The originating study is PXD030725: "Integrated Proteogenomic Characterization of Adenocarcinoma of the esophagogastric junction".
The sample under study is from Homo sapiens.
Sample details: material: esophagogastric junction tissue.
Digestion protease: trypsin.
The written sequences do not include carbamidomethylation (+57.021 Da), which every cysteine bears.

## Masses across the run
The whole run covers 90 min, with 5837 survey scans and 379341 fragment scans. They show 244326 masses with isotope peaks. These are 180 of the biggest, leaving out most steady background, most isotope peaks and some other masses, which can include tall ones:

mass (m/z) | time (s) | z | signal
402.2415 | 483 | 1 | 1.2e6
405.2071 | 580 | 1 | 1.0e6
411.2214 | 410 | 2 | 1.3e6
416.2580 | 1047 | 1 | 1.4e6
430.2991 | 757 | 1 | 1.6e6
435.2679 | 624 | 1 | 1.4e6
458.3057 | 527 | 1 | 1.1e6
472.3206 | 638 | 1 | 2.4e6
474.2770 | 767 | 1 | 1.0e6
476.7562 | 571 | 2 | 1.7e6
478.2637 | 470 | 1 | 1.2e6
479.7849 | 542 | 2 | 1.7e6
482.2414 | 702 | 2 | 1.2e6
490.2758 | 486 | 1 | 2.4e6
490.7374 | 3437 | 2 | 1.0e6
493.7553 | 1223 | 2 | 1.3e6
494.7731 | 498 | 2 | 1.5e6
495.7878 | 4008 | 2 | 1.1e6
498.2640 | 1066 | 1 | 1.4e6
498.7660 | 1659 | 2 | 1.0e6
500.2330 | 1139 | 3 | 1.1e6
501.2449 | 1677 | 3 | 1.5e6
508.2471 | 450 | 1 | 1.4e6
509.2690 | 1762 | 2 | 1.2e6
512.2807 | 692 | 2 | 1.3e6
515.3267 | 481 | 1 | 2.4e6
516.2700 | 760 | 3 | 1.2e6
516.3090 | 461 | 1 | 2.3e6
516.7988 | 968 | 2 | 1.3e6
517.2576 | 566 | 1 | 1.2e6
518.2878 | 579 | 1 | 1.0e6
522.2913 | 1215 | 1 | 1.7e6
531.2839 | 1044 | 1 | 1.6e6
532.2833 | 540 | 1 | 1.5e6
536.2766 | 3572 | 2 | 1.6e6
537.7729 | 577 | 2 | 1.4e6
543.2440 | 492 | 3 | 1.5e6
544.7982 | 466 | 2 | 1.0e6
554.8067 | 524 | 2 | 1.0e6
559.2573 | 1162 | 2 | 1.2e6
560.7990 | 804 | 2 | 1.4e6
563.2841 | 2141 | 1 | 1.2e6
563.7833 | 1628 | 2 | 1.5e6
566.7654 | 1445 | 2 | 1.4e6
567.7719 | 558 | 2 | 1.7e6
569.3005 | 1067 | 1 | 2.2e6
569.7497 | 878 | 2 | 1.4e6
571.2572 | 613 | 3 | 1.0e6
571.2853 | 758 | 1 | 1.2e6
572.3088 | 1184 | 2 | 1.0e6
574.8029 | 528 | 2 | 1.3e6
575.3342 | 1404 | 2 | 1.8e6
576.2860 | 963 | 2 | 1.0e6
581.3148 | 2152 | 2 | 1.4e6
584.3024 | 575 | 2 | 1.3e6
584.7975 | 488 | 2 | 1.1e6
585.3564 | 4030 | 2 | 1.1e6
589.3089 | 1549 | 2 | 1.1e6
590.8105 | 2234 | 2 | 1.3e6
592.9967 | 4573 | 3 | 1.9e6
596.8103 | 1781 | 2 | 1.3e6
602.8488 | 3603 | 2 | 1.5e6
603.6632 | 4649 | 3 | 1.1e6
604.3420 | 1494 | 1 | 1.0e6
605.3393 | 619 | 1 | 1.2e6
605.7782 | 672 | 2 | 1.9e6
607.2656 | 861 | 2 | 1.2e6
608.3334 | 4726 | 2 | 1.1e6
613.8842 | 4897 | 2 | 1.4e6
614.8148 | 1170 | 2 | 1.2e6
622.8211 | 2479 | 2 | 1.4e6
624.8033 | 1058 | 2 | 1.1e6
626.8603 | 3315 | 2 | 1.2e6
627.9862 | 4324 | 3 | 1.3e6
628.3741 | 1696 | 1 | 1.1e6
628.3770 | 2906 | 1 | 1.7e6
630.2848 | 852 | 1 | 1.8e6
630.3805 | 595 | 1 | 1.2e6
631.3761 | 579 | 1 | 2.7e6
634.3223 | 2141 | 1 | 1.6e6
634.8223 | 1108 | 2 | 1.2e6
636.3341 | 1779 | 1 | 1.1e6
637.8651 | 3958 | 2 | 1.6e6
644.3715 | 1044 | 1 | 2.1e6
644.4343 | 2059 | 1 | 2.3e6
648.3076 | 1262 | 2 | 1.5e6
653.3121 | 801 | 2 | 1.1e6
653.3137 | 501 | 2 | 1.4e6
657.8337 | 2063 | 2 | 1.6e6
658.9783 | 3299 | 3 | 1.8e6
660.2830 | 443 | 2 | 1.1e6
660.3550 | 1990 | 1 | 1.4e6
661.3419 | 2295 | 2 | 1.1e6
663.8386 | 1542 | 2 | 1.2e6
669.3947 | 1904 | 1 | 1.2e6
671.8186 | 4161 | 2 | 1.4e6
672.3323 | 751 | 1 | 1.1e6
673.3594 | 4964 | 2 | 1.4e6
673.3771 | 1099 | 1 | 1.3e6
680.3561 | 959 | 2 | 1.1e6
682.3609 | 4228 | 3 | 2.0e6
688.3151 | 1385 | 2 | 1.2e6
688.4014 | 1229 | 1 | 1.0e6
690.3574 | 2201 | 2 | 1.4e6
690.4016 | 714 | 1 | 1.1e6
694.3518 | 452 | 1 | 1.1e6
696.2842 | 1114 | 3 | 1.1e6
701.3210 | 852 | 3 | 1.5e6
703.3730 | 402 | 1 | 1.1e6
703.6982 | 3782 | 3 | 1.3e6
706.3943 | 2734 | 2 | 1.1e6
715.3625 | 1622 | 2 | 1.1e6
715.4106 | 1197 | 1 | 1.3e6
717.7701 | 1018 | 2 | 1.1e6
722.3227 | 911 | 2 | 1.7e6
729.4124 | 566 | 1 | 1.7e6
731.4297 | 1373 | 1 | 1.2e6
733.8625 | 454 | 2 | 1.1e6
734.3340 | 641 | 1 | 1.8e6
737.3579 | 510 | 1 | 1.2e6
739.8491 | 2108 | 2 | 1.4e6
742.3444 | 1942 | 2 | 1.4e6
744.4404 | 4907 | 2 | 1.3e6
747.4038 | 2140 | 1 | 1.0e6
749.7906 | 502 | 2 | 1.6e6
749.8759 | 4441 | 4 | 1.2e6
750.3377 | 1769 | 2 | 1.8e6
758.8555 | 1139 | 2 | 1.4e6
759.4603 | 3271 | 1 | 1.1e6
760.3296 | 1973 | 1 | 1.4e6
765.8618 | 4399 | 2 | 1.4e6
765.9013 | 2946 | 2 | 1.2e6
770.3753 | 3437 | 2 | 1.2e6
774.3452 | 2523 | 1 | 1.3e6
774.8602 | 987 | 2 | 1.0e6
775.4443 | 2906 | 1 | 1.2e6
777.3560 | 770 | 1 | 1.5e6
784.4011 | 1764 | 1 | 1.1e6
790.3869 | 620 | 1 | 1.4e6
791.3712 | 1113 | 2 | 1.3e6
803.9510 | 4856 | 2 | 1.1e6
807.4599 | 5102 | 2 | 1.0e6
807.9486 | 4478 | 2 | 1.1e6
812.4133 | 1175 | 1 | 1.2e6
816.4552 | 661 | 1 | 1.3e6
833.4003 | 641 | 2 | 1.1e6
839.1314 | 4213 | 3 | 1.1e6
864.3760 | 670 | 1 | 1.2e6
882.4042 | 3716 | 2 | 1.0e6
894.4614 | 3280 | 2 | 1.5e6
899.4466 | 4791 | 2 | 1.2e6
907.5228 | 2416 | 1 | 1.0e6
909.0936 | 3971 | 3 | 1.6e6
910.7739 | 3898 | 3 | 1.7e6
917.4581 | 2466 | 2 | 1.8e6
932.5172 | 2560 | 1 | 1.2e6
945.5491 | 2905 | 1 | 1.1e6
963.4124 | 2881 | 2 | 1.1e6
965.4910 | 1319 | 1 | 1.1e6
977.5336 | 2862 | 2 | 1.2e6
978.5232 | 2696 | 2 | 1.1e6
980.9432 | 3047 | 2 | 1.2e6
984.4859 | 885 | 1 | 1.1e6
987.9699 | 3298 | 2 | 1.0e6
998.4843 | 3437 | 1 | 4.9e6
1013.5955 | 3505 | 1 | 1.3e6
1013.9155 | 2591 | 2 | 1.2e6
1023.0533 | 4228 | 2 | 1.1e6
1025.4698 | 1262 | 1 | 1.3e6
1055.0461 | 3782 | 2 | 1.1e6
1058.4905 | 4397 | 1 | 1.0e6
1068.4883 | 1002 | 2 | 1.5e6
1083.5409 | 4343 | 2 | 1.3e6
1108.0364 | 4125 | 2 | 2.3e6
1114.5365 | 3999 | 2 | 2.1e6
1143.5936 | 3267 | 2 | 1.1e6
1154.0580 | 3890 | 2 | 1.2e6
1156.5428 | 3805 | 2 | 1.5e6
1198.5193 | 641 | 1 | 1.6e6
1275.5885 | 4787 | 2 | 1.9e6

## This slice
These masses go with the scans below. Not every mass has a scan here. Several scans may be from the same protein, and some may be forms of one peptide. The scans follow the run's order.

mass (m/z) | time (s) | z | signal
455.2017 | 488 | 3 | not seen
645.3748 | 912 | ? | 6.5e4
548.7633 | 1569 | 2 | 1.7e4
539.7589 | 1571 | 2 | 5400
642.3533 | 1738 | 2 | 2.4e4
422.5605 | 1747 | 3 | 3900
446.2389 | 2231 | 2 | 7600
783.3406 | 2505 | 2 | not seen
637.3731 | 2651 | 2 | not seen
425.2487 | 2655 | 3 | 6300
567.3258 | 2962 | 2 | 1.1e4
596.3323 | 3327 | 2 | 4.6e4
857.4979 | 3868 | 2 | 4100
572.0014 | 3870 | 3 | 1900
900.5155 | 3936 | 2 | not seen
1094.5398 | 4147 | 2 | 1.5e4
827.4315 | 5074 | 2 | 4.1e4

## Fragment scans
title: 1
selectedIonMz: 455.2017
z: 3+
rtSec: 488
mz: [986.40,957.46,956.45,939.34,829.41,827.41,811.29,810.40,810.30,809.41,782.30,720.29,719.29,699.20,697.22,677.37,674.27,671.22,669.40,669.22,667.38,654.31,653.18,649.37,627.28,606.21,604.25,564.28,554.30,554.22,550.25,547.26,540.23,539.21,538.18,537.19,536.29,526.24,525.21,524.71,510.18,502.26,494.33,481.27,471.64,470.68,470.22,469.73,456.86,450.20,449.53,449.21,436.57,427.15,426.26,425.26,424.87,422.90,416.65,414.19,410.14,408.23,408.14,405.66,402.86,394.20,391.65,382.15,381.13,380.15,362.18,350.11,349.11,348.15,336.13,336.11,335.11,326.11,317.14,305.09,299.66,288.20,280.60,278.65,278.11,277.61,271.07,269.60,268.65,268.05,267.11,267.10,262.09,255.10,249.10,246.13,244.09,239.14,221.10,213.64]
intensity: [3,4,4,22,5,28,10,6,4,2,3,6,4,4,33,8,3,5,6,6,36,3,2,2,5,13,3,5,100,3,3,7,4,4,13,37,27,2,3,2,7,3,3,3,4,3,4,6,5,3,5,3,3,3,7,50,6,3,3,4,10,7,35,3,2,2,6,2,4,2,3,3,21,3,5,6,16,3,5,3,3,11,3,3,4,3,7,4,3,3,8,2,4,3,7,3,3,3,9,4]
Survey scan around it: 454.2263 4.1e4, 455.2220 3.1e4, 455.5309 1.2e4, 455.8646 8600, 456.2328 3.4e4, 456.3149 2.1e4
Rank 1: no confident match

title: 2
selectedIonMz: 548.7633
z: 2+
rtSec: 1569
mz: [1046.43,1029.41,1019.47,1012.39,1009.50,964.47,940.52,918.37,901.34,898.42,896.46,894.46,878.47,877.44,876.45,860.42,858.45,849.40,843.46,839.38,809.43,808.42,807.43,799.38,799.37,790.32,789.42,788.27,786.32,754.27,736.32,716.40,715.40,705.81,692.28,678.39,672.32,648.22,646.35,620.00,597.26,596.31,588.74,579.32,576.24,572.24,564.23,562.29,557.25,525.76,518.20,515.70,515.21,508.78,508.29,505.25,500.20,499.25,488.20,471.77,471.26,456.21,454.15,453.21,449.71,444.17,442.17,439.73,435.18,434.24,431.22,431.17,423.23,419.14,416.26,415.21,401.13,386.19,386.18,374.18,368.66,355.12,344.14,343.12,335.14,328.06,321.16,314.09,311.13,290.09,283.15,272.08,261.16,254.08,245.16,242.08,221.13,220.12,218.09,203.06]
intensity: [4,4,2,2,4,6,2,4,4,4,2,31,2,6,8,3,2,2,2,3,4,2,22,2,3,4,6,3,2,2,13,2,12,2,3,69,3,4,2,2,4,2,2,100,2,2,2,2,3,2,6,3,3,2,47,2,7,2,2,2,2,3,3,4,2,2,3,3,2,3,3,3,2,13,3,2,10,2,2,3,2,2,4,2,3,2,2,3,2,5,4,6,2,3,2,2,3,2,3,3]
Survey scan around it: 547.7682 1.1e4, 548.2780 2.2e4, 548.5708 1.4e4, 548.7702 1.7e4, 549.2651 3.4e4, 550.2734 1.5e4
Rank 1: SDSEVAGYIR
Estimated confidence: almost certain
Source protein: Probable serine carboxypeptidase CPVL (CPVL, Q9H3G5)
Annotated peaks: y(5) = 579.32, y(6) = 678.39, y(4) = 508.29, y(8) = 894.46, y(7) = 807.43, b(4) = 419.14, b(4)-H2O = 401.13, y(8)-H2O = 876.45, b(5)-H2O = 500.20, y(7)-H2O = 789.42, b(3)-H2O = 272.08, b(5) = 518.20, y(8)-NH3 = 877.44, b(3) = 290.09, y(9) = 1009.50, y(3)-NH3 = 434.24, internal DSEV = 431.17, b(2) = 203.06, y(9)²⁺ = 505.25, y(5)-NH3 = 562.29

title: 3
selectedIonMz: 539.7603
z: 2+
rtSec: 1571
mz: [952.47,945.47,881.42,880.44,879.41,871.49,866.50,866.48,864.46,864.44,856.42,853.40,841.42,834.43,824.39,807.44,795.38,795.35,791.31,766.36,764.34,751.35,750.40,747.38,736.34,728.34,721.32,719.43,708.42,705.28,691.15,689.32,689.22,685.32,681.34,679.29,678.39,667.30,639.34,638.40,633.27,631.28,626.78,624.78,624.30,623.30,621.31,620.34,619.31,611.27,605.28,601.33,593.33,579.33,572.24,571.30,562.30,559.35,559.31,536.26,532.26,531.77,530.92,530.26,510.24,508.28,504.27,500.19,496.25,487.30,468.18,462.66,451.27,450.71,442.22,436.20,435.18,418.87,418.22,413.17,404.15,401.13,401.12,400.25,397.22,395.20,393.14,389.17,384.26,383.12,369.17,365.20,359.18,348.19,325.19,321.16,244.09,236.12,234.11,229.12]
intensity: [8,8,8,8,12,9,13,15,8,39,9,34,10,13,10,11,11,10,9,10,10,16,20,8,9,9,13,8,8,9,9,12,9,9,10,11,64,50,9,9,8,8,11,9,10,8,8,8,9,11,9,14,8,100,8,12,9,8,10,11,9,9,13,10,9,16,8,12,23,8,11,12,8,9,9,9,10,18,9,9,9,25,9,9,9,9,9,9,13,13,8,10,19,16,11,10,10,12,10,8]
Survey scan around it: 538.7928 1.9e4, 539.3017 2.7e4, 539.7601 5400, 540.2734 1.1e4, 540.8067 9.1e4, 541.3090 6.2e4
Rank 1: SD[Dehydrated]SEVAGYIR
Estimated confidence: less likely
Not ruled out: SDS[Dehydrated]EVAGYIR - less likely; S[Dehydrated]DSEVAGYIR - less likely
Same sequence; the site is what is uncertain.
Source protein: Probable serine carboxypeptidase CPVL (CPVL, Q9H3G5)
Annotated peaks (first sequence): y(5) = 579.33, y(6) = 678.39, b(4) = 401.13, y(9)²⁺ = 496.25, y(4) = 508.28, b(4)-H2O = 383.12, b(5) = 500.19, y(7) = 807.44, a(3) = 244.09, y(5)-NH3 = 562.30, b(8) = 791.31, internal D[Dehydrated]SEV = 413.17, y(3) = 451.27

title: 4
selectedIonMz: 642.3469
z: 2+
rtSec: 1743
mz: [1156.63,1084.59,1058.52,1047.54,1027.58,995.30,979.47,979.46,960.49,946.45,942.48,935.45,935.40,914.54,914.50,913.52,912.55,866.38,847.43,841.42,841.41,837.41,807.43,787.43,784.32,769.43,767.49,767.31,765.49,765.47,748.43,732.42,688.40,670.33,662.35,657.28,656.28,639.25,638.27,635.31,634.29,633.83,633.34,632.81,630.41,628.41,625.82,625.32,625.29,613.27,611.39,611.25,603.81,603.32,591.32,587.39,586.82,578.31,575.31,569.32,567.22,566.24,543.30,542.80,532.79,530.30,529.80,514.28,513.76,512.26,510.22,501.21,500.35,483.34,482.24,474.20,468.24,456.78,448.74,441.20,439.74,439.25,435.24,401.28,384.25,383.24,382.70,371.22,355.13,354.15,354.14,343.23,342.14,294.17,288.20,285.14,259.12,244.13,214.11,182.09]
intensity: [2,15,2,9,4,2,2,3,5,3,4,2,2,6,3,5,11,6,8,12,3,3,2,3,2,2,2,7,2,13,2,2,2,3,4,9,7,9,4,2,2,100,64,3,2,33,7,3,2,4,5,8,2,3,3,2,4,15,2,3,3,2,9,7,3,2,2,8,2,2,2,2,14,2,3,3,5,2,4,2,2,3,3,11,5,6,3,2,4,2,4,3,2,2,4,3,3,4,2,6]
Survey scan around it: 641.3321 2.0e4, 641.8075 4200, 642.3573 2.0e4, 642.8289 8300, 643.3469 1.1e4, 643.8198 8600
Rank 1: QAGDFHQVIIR
Estimated confidence: almost certain
Source protein: Probable serine carboxypeptidase CPVL (CPVL, Q9H3G5)
Annotated peaks: parent-NH3²⁺ = 633.83, parent-H2O²⁺ = 633.34, y(5) = 628.41, y(10)²⁺ = 578.31, y(9) = 1084.59, y(4) = 500.35, y(6) = 765.47, y(7) = 912.55, y(3) = 401.28, b(6)-NH3 = 639.25, y(9)²⁺ 13C = 543.30, y(8)²⁺ = 514.28, b(7)-NH3 = 767.31, b(6) = 656.28, y(9)²⁺ = 542.80, b(2)-H2O = 182.09, y(6)²⁺ = 383.24, b(8)-NH3 = 866.38, b(6)-H2O = 638.27, y(2) = 288.20, b(4)-H2O = 354.14, b(9)-NH3 = 979.46, internal FH = 285.14, y(7)²⁺ = 456.78, b(5)-H2O = 501.21, internal FHQV = 512.26

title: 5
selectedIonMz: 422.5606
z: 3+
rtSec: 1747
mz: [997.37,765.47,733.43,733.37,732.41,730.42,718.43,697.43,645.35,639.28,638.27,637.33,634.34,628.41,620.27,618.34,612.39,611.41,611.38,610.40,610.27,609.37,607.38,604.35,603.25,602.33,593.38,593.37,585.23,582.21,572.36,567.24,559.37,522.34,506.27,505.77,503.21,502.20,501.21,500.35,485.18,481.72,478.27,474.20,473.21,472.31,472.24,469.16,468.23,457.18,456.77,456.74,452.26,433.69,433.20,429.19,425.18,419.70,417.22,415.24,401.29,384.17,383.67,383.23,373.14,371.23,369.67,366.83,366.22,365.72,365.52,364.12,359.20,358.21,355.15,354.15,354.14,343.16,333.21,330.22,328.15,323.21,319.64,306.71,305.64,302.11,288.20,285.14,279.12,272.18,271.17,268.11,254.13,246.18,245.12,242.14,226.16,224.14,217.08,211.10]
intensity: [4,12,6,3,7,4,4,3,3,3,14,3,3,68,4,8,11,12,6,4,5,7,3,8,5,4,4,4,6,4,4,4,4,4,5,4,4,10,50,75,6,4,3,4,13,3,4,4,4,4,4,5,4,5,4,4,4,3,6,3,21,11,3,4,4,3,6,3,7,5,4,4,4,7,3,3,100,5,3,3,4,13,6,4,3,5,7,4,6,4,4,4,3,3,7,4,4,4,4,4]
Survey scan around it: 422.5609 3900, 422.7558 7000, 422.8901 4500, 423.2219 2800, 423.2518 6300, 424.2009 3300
Against scan 4, this peptide measures about 18.02 Da lighter. Recurring here: scan 4's y(2), y(3), y(4), y(5), y(6), y(6)²⁺ and y(7)²⁺. Shifted by that mass: scan 4's b(6) to 638.27.
Rank 1: QAGD[Dehydrated]FHQVIIR
Estimated confidence: highly likely
Source protein: Probable serine carboxypeptidase CPVL (CPVL, Q9H3G5)
Annotated peaks: b(4) = 354.14, y(4) = 500.35, y(5) = 628.41, b(5) = 501.21, y(3) = 401.29, b(6) = 638.27, a(5) = 473.21, y(6) = 765.47, y(2) = 288.20, y(5)-NH3 = 611.38, b(6)²⁺ = 319.64, a(6) = 610.27, internal GD[Dehydrated]F = 302.11, b(8)²⁺ = 433.20, y(7)²⁺ = 456.77, y(6)²⁺ = 383.23, internal FH = 285.14, b(7)²⁺ = 383.67

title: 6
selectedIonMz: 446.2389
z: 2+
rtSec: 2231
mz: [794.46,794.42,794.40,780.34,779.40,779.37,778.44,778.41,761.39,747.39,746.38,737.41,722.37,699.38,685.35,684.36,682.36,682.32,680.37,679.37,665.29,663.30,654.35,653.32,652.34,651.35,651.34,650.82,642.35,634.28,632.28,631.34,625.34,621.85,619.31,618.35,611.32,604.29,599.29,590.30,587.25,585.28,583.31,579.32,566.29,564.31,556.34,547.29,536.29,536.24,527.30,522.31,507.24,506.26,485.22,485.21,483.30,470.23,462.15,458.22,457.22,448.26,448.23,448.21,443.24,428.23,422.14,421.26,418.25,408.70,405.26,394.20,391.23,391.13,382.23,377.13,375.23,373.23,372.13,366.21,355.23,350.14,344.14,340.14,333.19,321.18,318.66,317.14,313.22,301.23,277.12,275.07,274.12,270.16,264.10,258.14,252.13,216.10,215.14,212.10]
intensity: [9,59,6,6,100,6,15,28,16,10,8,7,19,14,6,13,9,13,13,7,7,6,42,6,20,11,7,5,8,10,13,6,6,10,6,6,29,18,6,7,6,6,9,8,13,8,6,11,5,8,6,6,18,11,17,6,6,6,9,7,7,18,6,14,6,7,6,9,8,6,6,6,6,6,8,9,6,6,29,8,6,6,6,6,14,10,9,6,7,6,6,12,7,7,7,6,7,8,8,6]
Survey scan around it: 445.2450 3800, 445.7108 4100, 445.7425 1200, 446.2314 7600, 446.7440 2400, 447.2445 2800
Rank 1: PGGCLFLK
Estimated confidence: highly likely
Source protein: Anamorsin (CIAPIN1, Q6FI81)
Annotated peaks: y(7) = 794.42, b(4) = 372.13, a(6) = 604.29, b(5) = 485.22, b(6) = 632.28, y(5) = 680.37, a(5) = 457.22, y(6) = 737.41, b(3) = 212.10, a(4) = 344.14

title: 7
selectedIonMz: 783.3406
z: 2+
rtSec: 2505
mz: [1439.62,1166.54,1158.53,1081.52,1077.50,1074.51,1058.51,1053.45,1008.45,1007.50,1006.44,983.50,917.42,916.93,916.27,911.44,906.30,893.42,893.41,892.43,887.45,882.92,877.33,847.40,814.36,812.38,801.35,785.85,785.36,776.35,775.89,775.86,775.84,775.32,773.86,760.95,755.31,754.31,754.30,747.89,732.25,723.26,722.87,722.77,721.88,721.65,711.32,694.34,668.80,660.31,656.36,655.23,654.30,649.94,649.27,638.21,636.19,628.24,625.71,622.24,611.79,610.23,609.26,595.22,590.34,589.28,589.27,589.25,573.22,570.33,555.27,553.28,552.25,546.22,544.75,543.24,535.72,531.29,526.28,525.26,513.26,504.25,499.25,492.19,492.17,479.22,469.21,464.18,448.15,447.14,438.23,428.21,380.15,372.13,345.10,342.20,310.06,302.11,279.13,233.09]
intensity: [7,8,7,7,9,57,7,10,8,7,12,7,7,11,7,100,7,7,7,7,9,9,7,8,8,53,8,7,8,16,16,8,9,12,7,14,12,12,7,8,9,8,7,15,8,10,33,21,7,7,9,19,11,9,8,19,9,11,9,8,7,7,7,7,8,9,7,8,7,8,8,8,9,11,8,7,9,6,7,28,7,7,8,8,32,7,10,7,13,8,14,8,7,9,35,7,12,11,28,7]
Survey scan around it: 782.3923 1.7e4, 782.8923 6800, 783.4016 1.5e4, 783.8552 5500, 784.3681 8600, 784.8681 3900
Rank 1: N[Deamidated]NDFYVTGESYAGK
Estimated confidence: about even
Not ruled out: NN[Deamidated]DFYVTGESYAGK - about even
Same sequence; the site is what is uncertain.
Source protein: Probable serine carboxypeptidase CPVL (CPVL, Q9H3G5)
Annotated peaks (first sequence): y(9) = 911.44, y(10) = 1074.51, y(8) = 812.38, b(3) = 345.10, y(7) = 711.32, b(4) = 492.17, y(5) = 525.26, b(5) = 655.23, b(5)-NH3 = 638.21, y(4) = 438.23, b(6) = 754.31, y(6) = 654.30, y(12)²⁺ = 668.80, y(9)-H2O = 893.42

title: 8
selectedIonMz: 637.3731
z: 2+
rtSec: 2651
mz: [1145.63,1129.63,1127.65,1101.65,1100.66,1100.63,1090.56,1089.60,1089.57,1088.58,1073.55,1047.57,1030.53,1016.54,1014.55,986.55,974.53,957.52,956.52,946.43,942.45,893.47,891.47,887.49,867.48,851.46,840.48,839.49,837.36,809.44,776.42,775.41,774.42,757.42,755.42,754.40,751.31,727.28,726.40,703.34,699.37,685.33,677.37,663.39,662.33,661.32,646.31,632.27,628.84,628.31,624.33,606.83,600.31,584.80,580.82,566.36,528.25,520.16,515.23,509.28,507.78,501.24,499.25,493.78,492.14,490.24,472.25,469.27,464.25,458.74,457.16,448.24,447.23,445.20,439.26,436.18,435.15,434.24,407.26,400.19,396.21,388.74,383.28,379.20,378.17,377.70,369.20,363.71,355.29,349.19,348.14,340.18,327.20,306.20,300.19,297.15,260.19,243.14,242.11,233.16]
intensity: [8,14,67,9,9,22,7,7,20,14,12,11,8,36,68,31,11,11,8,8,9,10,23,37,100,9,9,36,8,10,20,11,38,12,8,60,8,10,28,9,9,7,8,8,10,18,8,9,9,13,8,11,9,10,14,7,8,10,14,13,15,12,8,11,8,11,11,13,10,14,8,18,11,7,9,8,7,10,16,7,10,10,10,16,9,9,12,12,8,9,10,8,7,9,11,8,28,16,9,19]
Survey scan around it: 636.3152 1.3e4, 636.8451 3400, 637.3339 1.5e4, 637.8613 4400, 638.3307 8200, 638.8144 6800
Against scan 6, the neutral mass is about 382.27 Da heavier. Moved by the same mass: scan 6's b(4) to 754.40 (b(7) here), b(5) to 867.48 (b(8) here), b(6) to 1014.55 (b(9) here).
Rank 1: ILRPGGCLFLK
Estimated confidence: almost certain
Source protein: Anamorsin (CIAPIN1, Q6FI81)
Annotated peaks: b(8) = 867.48, b(9) = 1014.55, b(10) = 1127.65, b(7) = 754.40, a(8) = 839.49, a(9) = 986.55, a(7) = 726.40, y(8) = 891.47, y(3) = 407.26, b(9)²⁺ = 507.78, y(10)²⁺ = 580.82, b(7)-NH3²⁺ = 369.20, y(9) = 1047.57, b(3) = 383.28, b(7)²⁺ = 377.70, y(9)-NH3 = 1030.53, a(3) = 355.29

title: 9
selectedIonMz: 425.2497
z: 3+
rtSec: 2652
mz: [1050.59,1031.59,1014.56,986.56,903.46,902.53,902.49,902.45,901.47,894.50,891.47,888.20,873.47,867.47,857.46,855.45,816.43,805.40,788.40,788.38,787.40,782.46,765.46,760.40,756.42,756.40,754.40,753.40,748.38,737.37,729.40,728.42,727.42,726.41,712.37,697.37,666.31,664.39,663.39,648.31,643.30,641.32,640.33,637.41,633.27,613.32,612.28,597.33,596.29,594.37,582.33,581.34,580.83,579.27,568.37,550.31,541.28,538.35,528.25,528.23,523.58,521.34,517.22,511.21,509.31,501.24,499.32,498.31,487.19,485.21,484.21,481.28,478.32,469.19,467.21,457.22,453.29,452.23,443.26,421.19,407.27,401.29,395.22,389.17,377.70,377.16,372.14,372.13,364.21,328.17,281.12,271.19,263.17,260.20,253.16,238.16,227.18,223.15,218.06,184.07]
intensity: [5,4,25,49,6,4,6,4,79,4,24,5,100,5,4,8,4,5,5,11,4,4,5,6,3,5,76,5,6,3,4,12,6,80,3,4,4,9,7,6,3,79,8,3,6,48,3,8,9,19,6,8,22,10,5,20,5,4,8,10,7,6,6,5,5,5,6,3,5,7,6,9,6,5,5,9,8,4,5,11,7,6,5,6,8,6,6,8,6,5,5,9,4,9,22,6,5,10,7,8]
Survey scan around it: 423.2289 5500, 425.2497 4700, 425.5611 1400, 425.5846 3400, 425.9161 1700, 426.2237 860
Same neutral mass as scan 8, at another charge and at about the same time. Shared peaks include scan 8's b(7), b(7)²⁺, b(9), y(3), y(8) and y(10)²⁺.
Rank 1: ILRPGGCLFLK
Estimated confidence: highly likely
Source protein: Anamorsin (CIAPIN1, Q6FI81)
Annotated peaks: a(7) = 726.41, b(7) = 754.40, a(9) = 986.56, b(9) = 1014.56, y(8) = 891.47, y(10)²⁺ = 580.83, b(6) = 594.37, y(2) = 260.20, b(7)²⁺ = 377.70, y(3) = 407.27, b(2) = 227.18, b(7)-NH3 = 737.37

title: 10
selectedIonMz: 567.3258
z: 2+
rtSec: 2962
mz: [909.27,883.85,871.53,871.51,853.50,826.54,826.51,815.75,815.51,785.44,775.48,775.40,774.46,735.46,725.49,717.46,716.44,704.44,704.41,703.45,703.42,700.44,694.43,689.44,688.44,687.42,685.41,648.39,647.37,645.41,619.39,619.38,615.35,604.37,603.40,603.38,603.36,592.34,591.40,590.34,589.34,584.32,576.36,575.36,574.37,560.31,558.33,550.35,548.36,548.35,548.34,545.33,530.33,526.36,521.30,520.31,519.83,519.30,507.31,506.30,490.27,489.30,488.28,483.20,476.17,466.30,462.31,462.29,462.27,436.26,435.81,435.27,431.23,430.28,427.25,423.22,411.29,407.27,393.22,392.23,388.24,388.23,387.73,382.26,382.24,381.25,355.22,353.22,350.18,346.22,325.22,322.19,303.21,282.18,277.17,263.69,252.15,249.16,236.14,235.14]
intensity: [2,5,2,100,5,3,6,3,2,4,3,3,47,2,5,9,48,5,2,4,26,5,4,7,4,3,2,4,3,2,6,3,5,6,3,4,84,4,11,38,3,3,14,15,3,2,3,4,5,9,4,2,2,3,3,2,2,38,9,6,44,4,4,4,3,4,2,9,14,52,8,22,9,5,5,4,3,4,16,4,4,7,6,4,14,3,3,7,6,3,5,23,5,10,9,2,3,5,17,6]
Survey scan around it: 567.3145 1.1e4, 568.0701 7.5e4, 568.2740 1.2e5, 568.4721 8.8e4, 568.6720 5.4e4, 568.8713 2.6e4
Rank 1: YVPAIAHLIH
Estimated confidence: almost certain
Source protein: Probable serine carboxypeptidase CPVL (CPVL, Q9H3G5)
Annotated peaks: y(8) = 871.51, internal PAIAHL = 603.36, y(8)²⁺ = 436.26, y(7) = 774.46, internal PAIAH = 490.27, y(5) = 590.34, y(4) = 519.30, y(6) = 703.42, internal IAH = 322.19, internal IAHL = 435.27, internal AIAH = 393.22, y(3) = 382.24, internal PAI = 282.18, b(4) = 431.23, internal PAIA = 353.22, y(7)²⁺ = 387.73, b(6) = 615.35, parent-H2O²⁺ = 558.33, internal VPAI = 381.25

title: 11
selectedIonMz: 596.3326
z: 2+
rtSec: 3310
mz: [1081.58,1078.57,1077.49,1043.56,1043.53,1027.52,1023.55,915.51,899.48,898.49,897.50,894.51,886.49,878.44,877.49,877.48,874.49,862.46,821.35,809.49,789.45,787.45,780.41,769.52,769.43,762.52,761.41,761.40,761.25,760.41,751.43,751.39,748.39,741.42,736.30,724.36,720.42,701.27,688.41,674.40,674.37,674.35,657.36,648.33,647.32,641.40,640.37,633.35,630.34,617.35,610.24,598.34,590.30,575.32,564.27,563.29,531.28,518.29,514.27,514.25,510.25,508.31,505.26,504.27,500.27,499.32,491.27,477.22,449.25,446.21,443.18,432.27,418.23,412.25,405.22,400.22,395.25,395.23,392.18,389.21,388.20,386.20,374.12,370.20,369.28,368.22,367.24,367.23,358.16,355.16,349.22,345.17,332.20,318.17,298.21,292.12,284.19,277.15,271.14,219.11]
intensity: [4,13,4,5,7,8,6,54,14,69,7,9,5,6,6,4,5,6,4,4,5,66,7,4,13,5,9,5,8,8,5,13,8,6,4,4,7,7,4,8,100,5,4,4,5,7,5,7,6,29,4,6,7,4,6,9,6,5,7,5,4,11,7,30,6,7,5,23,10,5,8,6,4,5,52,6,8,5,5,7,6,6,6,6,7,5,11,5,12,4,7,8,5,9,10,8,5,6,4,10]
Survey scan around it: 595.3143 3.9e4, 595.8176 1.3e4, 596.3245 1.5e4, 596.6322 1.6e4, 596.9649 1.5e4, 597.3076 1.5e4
Rank 1: LYQIGLLDEK
Estimated confidence: highly likely
Source protein: Probable serine carboxypeptidase CPVL (CPVL, Q9H3G5)
Annotated peaks: y(6) = 674.37, b(8)-H2O = 898.49, y(7) = 787.45, y(8) = 915.51, b(3) = 405.22, y(4) = 504.27, y(5) = 617.35, b(8)-NH3 = 899.48, y(7)-H2O = 769.43, y(9) = 1078.57, internal LDE = 358.16, y(8)-H2O²⁺ = 449.25, y(8)-H2O = 897.50, b(2) = 277.15, y(9)-NH3²⁺ = 531.28, b(4) = 518.29, b(6) = 688.41, y(6)-NH3 = 657.36, b(5) = 575.32

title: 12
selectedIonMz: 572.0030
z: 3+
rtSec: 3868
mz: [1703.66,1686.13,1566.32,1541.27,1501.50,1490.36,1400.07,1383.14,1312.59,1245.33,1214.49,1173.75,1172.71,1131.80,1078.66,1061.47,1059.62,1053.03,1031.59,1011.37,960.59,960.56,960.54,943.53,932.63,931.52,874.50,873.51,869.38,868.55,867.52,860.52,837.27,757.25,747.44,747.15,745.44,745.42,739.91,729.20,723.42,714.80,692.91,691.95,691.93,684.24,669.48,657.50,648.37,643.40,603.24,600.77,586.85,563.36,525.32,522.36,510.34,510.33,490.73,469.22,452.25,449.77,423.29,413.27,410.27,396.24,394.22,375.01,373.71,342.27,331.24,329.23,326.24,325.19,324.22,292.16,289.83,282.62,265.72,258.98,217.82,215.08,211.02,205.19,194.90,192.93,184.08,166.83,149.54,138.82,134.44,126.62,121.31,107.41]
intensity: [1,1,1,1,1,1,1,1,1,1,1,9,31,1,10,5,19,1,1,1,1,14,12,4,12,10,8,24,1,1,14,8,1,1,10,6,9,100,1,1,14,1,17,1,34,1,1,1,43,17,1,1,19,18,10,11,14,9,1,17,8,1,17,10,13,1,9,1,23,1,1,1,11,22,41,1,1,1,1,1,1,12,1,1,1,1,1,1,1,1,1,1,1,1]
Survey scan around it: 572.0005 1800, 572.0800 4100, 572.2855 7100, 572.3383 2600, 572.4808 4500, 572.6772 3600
Rank 1: MTVPILVSKPPVFTGK
Estimated confidence: almost certain
Source protein: Lipoamide acyltransferase component of branched-chain alpha-keto acid dehydrogenase complex, mitochondrial (DBT, P11182)
Annotated peaks: y(7) = 745.42, y(6) = 648.37, y(13)²⁺ = 691.93, y(11) = 1172.71, y(8) = 873.51, y(10) = 1059.62, y(11)²⁺ = 586.85, y(12)²⁺ = 643.40, b(2)-H2O = 215.08, y(9) = 960.54, b(14)-NH3²⁺ = 747.44, internal PILVS = 510.33, y(4) = 452.25, y(9)-NH3 = 943.53

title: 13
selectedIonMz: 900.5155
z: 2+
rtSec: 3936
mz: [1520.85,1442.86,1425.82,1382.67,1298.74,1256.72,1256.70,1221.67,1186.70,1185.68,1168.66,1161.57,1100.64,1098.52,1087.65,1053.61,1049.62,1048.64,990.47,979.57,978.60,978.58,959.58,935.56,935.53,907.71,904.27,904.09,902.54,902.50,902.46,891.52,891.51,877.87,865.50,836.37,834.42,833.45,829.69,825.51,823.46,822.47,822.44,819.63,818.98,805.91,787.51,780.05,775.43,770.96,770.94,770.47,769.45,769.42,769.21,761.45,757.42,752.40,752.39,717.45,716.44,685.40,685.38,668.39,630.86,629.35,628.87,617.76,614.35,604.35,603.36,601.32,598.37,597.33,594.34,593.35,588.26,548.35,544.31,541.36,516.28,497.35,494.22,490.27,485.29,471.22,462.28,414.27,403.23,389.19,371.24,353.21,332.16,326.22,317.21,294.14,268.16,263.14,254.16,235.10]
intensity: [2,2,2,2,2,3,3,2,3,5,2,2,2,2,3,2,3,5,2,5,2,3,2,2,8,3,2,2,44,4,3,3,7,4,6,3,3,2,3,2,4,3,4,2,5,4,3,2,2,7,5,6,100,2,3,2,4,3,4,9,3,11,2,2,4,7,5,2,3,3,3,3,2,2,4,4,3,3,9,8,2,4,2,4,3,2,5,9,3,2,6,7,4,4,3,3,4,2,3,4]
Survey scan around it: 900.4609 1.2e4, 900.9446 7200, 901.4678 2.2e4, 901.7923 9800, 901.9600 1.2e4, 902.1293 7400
Relative to scan 10, this peptide measures about 666.38 Da heavier. Moved by the same mass, divided by the ion's charge: that scan's y(3) to 1048.64 (y(9) here), y(4) to 1185.68 (y(10) here), y(5) to 1256.72 (y(11) here), y(8)²⁺ to 769.45 (y(14)²⁺ here).
Rank 1: YVPAIAHLIHSLNPVR
Estimated confidence: almost certain
Source protein: Probable serine carboxypeptidase CPVL (CPVL, Q9H3G5)
Annotated peaks: y(14)²⁺ = 769.45, y(6) = 685.40, b(5) = 544.31, y(8) = 935.53, parent-H2O²⁺ = 891.51, y(3) = 371.24, b(8) = 865.50, y(9) = 1048.64, y(11)²⁺ = 628.87, y(15)²⁺ = 818.98, y(10) = 1185.68, y(10)²⁺ = 593.35, y(7) = 822.47, b(9) = 978.58, internal PAIAHL = 603.36, y(11) = 1256.72, b(7) = 752.40, y(4) = 485.29, b(6)-H2O = 597.33, b(2) = 263.14, y(5) = 598.37, y(10)-NH3 = 1168.66, y(14)-NH3 = 1520.85

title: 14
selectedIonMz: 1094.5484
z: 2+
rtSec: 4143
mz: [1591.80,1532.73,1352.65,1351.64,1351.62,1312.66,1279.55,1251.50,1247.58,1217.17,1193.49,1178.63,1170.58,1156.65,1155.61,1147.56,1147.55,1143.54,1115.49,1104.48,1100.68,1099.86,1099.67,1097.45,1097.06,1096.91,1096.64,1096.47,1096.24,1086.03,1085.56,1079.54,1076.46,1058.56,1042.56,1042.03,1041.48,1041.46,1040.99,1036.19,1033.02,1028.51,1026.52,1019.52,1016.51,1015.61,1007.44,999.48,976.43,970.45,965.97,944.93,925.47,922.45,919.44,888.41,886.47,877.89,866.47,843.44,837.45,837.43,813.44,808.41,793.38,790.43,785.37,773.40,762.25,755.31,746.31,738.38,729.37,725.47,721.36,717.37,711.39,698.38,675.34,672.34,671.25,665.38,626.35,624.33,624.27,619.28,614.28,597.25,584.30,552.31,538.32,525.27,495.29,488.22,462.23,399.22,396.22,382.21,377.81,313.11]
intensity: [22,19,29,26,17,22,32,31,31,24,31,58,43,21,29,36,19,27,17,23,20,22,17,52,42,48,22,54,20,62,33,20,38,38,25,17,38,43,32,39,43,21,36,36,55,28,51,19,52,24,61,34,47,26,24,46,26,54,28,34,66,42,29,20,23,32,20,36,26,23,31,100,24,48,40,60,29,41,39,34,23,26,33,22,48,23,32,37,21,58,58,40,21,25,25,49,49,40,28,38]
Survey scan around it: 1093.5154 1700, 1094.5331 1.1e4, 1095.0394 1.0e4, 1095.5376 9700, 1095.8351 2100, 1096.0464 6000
Rank 1: VPANLENVGFEVQTAEDDLK
Estimated confidence: highly likely
Source protein: Complement component C6 (C6, P13671)
Annotated peaks: b(7) = 738.38, b(8) = 837.45, parent-NH3²⁺ = 1086.03, b(11) = 1170.58, b(4) = 382.21, b(7)-NH3 = 721.36, parent-H2O²⁺ = 1085.56, y(12) 13C = 1352.65, y(12) = 1351.64, y(8) = 919.44, y(5) = 619.28, b(6) = 624.33, b(5) = 495.29, y(10) = 1147.55

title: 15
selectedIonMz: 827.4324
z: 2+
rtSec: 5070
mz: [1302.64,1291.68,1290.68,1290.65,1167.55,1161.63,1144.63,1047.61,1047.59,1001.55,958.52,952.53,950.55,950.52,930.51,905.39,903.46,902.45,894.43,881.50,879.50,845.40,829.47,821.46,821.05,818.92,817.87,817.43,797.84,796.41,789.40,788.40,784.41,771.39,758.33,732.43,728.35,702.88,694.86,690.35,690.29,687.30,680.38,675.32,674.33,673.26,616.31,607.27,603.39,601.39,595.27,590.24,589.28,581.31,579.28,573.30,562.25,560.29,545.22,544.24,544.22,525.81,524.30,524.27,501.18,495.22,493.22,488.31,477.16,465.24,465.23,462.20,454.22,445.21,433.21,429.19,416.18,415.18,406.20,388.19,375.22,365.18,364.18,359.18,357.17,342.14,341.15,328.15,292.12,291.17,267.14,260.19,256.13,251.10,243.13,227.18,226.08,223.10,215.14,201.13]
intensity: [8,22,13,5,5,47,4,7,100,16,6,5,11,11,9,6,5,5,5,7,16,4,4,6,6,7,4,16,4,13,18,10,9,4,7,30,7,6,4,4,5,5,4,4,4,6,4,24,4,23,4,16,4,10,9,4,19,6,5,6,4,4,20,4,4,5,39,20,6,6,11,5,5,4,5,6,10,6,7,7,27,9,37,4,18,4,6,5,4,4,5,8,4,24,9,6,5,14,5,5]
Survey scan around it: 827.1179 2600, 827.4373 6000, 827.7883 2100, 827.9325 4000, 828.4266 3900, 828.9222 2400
Rank 1: SYLENPAFMLLDLK
Estimated confidence: almost certain
Source protein: Lipoamide acyltransferase component of branched-chain alpha-keto acid dehydrogenase complex, mitochondrial (DBT, P11182)
Annotated peaks: y(9) = 1047.59, y(10) = 1161.63, b(4) = 493.22, b(3) = 364.18, y(6) = 732.43, y(3) = 375.22, b(2) = 251.10, b(5) = 607.27, y(5) = 601.39, y(9)²⁺ = 524.30, y(4) = 488.31, internal LEN = 357.17, b(5)-NH3 = 590.24, y(7) = 879.50, a(2) = 223.10, y(11) = 1290.68, y(8) = 950.52, a(4) = 465.23, y(10)²⁺ = 581.31, internal LE = 243.13, y(2) = 260.19, parent-NH3²⁺ = 818.92, internal YLE = 406.20, internal YLE-H2O = 388.19, b(7)-NH3 = 758.33, internal LL = 227.18, b(6)-NH3 = 687.30, internal LE-CO = 215.14

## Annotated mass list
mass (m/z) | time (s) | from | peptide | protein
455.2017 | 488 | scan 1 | unassigned | -
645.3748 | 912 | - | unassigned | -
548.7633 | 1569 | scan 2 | SDSEVAGYIR | CPVL
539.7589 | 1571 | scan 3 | SD[Dehydrated]SEVAGYIR (site uncertain) | CPVL
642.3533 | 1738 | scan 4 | QAGDFHQVIIR | CPVL
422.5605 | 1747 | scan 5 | QAGD[Dehydrated]FHQVIIR | CPVL
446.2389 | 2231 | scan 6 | PGGCLFLK | CIAPIN1
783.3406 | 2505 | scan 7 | N[Deamidated]NDFYVTGESYAGK (site uncertain) | CPVL
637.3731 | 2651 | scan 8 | ILRPGGCLFLK | CIAPIN1
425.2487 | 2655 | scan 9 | ILRPGGCLFLK | CIAPIN1
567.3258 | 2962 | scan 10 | YVPAIAHLIH | CPVL
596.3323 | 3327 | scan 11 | LYQIGLLDEK | CPVL
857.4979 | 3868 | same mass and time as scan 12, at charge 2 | MTVPILVSKPPVFTGK | DBT
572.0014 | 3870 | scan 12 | MTVPILVSKPPVFTGK | DBT
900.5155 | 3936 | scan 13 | YVPAIAHLIHSLNPVR | CPVL
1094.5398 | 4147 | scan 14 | VPANLENVGFEVQTAEDDLK | C6
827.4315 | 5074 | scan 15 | SYLENPAFMLLDLK | DBT

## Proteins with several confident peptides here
- Scans 2, 3, 4, 5, 7, 10, 11 and 13: 6 peptides of Probable serine carboxypeptidase CPVL (CPVL, Q9H3G5). These scans cover residues 195-224, 253-262 and 424-444 of its 476 residues.
- Scans 6, 8 and 9: 2 peptides of Anamorsin (CIAPIN1, Q6FI81). These scans cover residues 86-96 of its 312 residues.
- Scans 12 and 15: 2 peptides of Lipoamide acyltransferase component of branched-chain alpha-keto acid dehydrogenase complex, mitochondrial (DBT, P11182). These scans cover residues 235-250 and 469-482 of its 482 residues.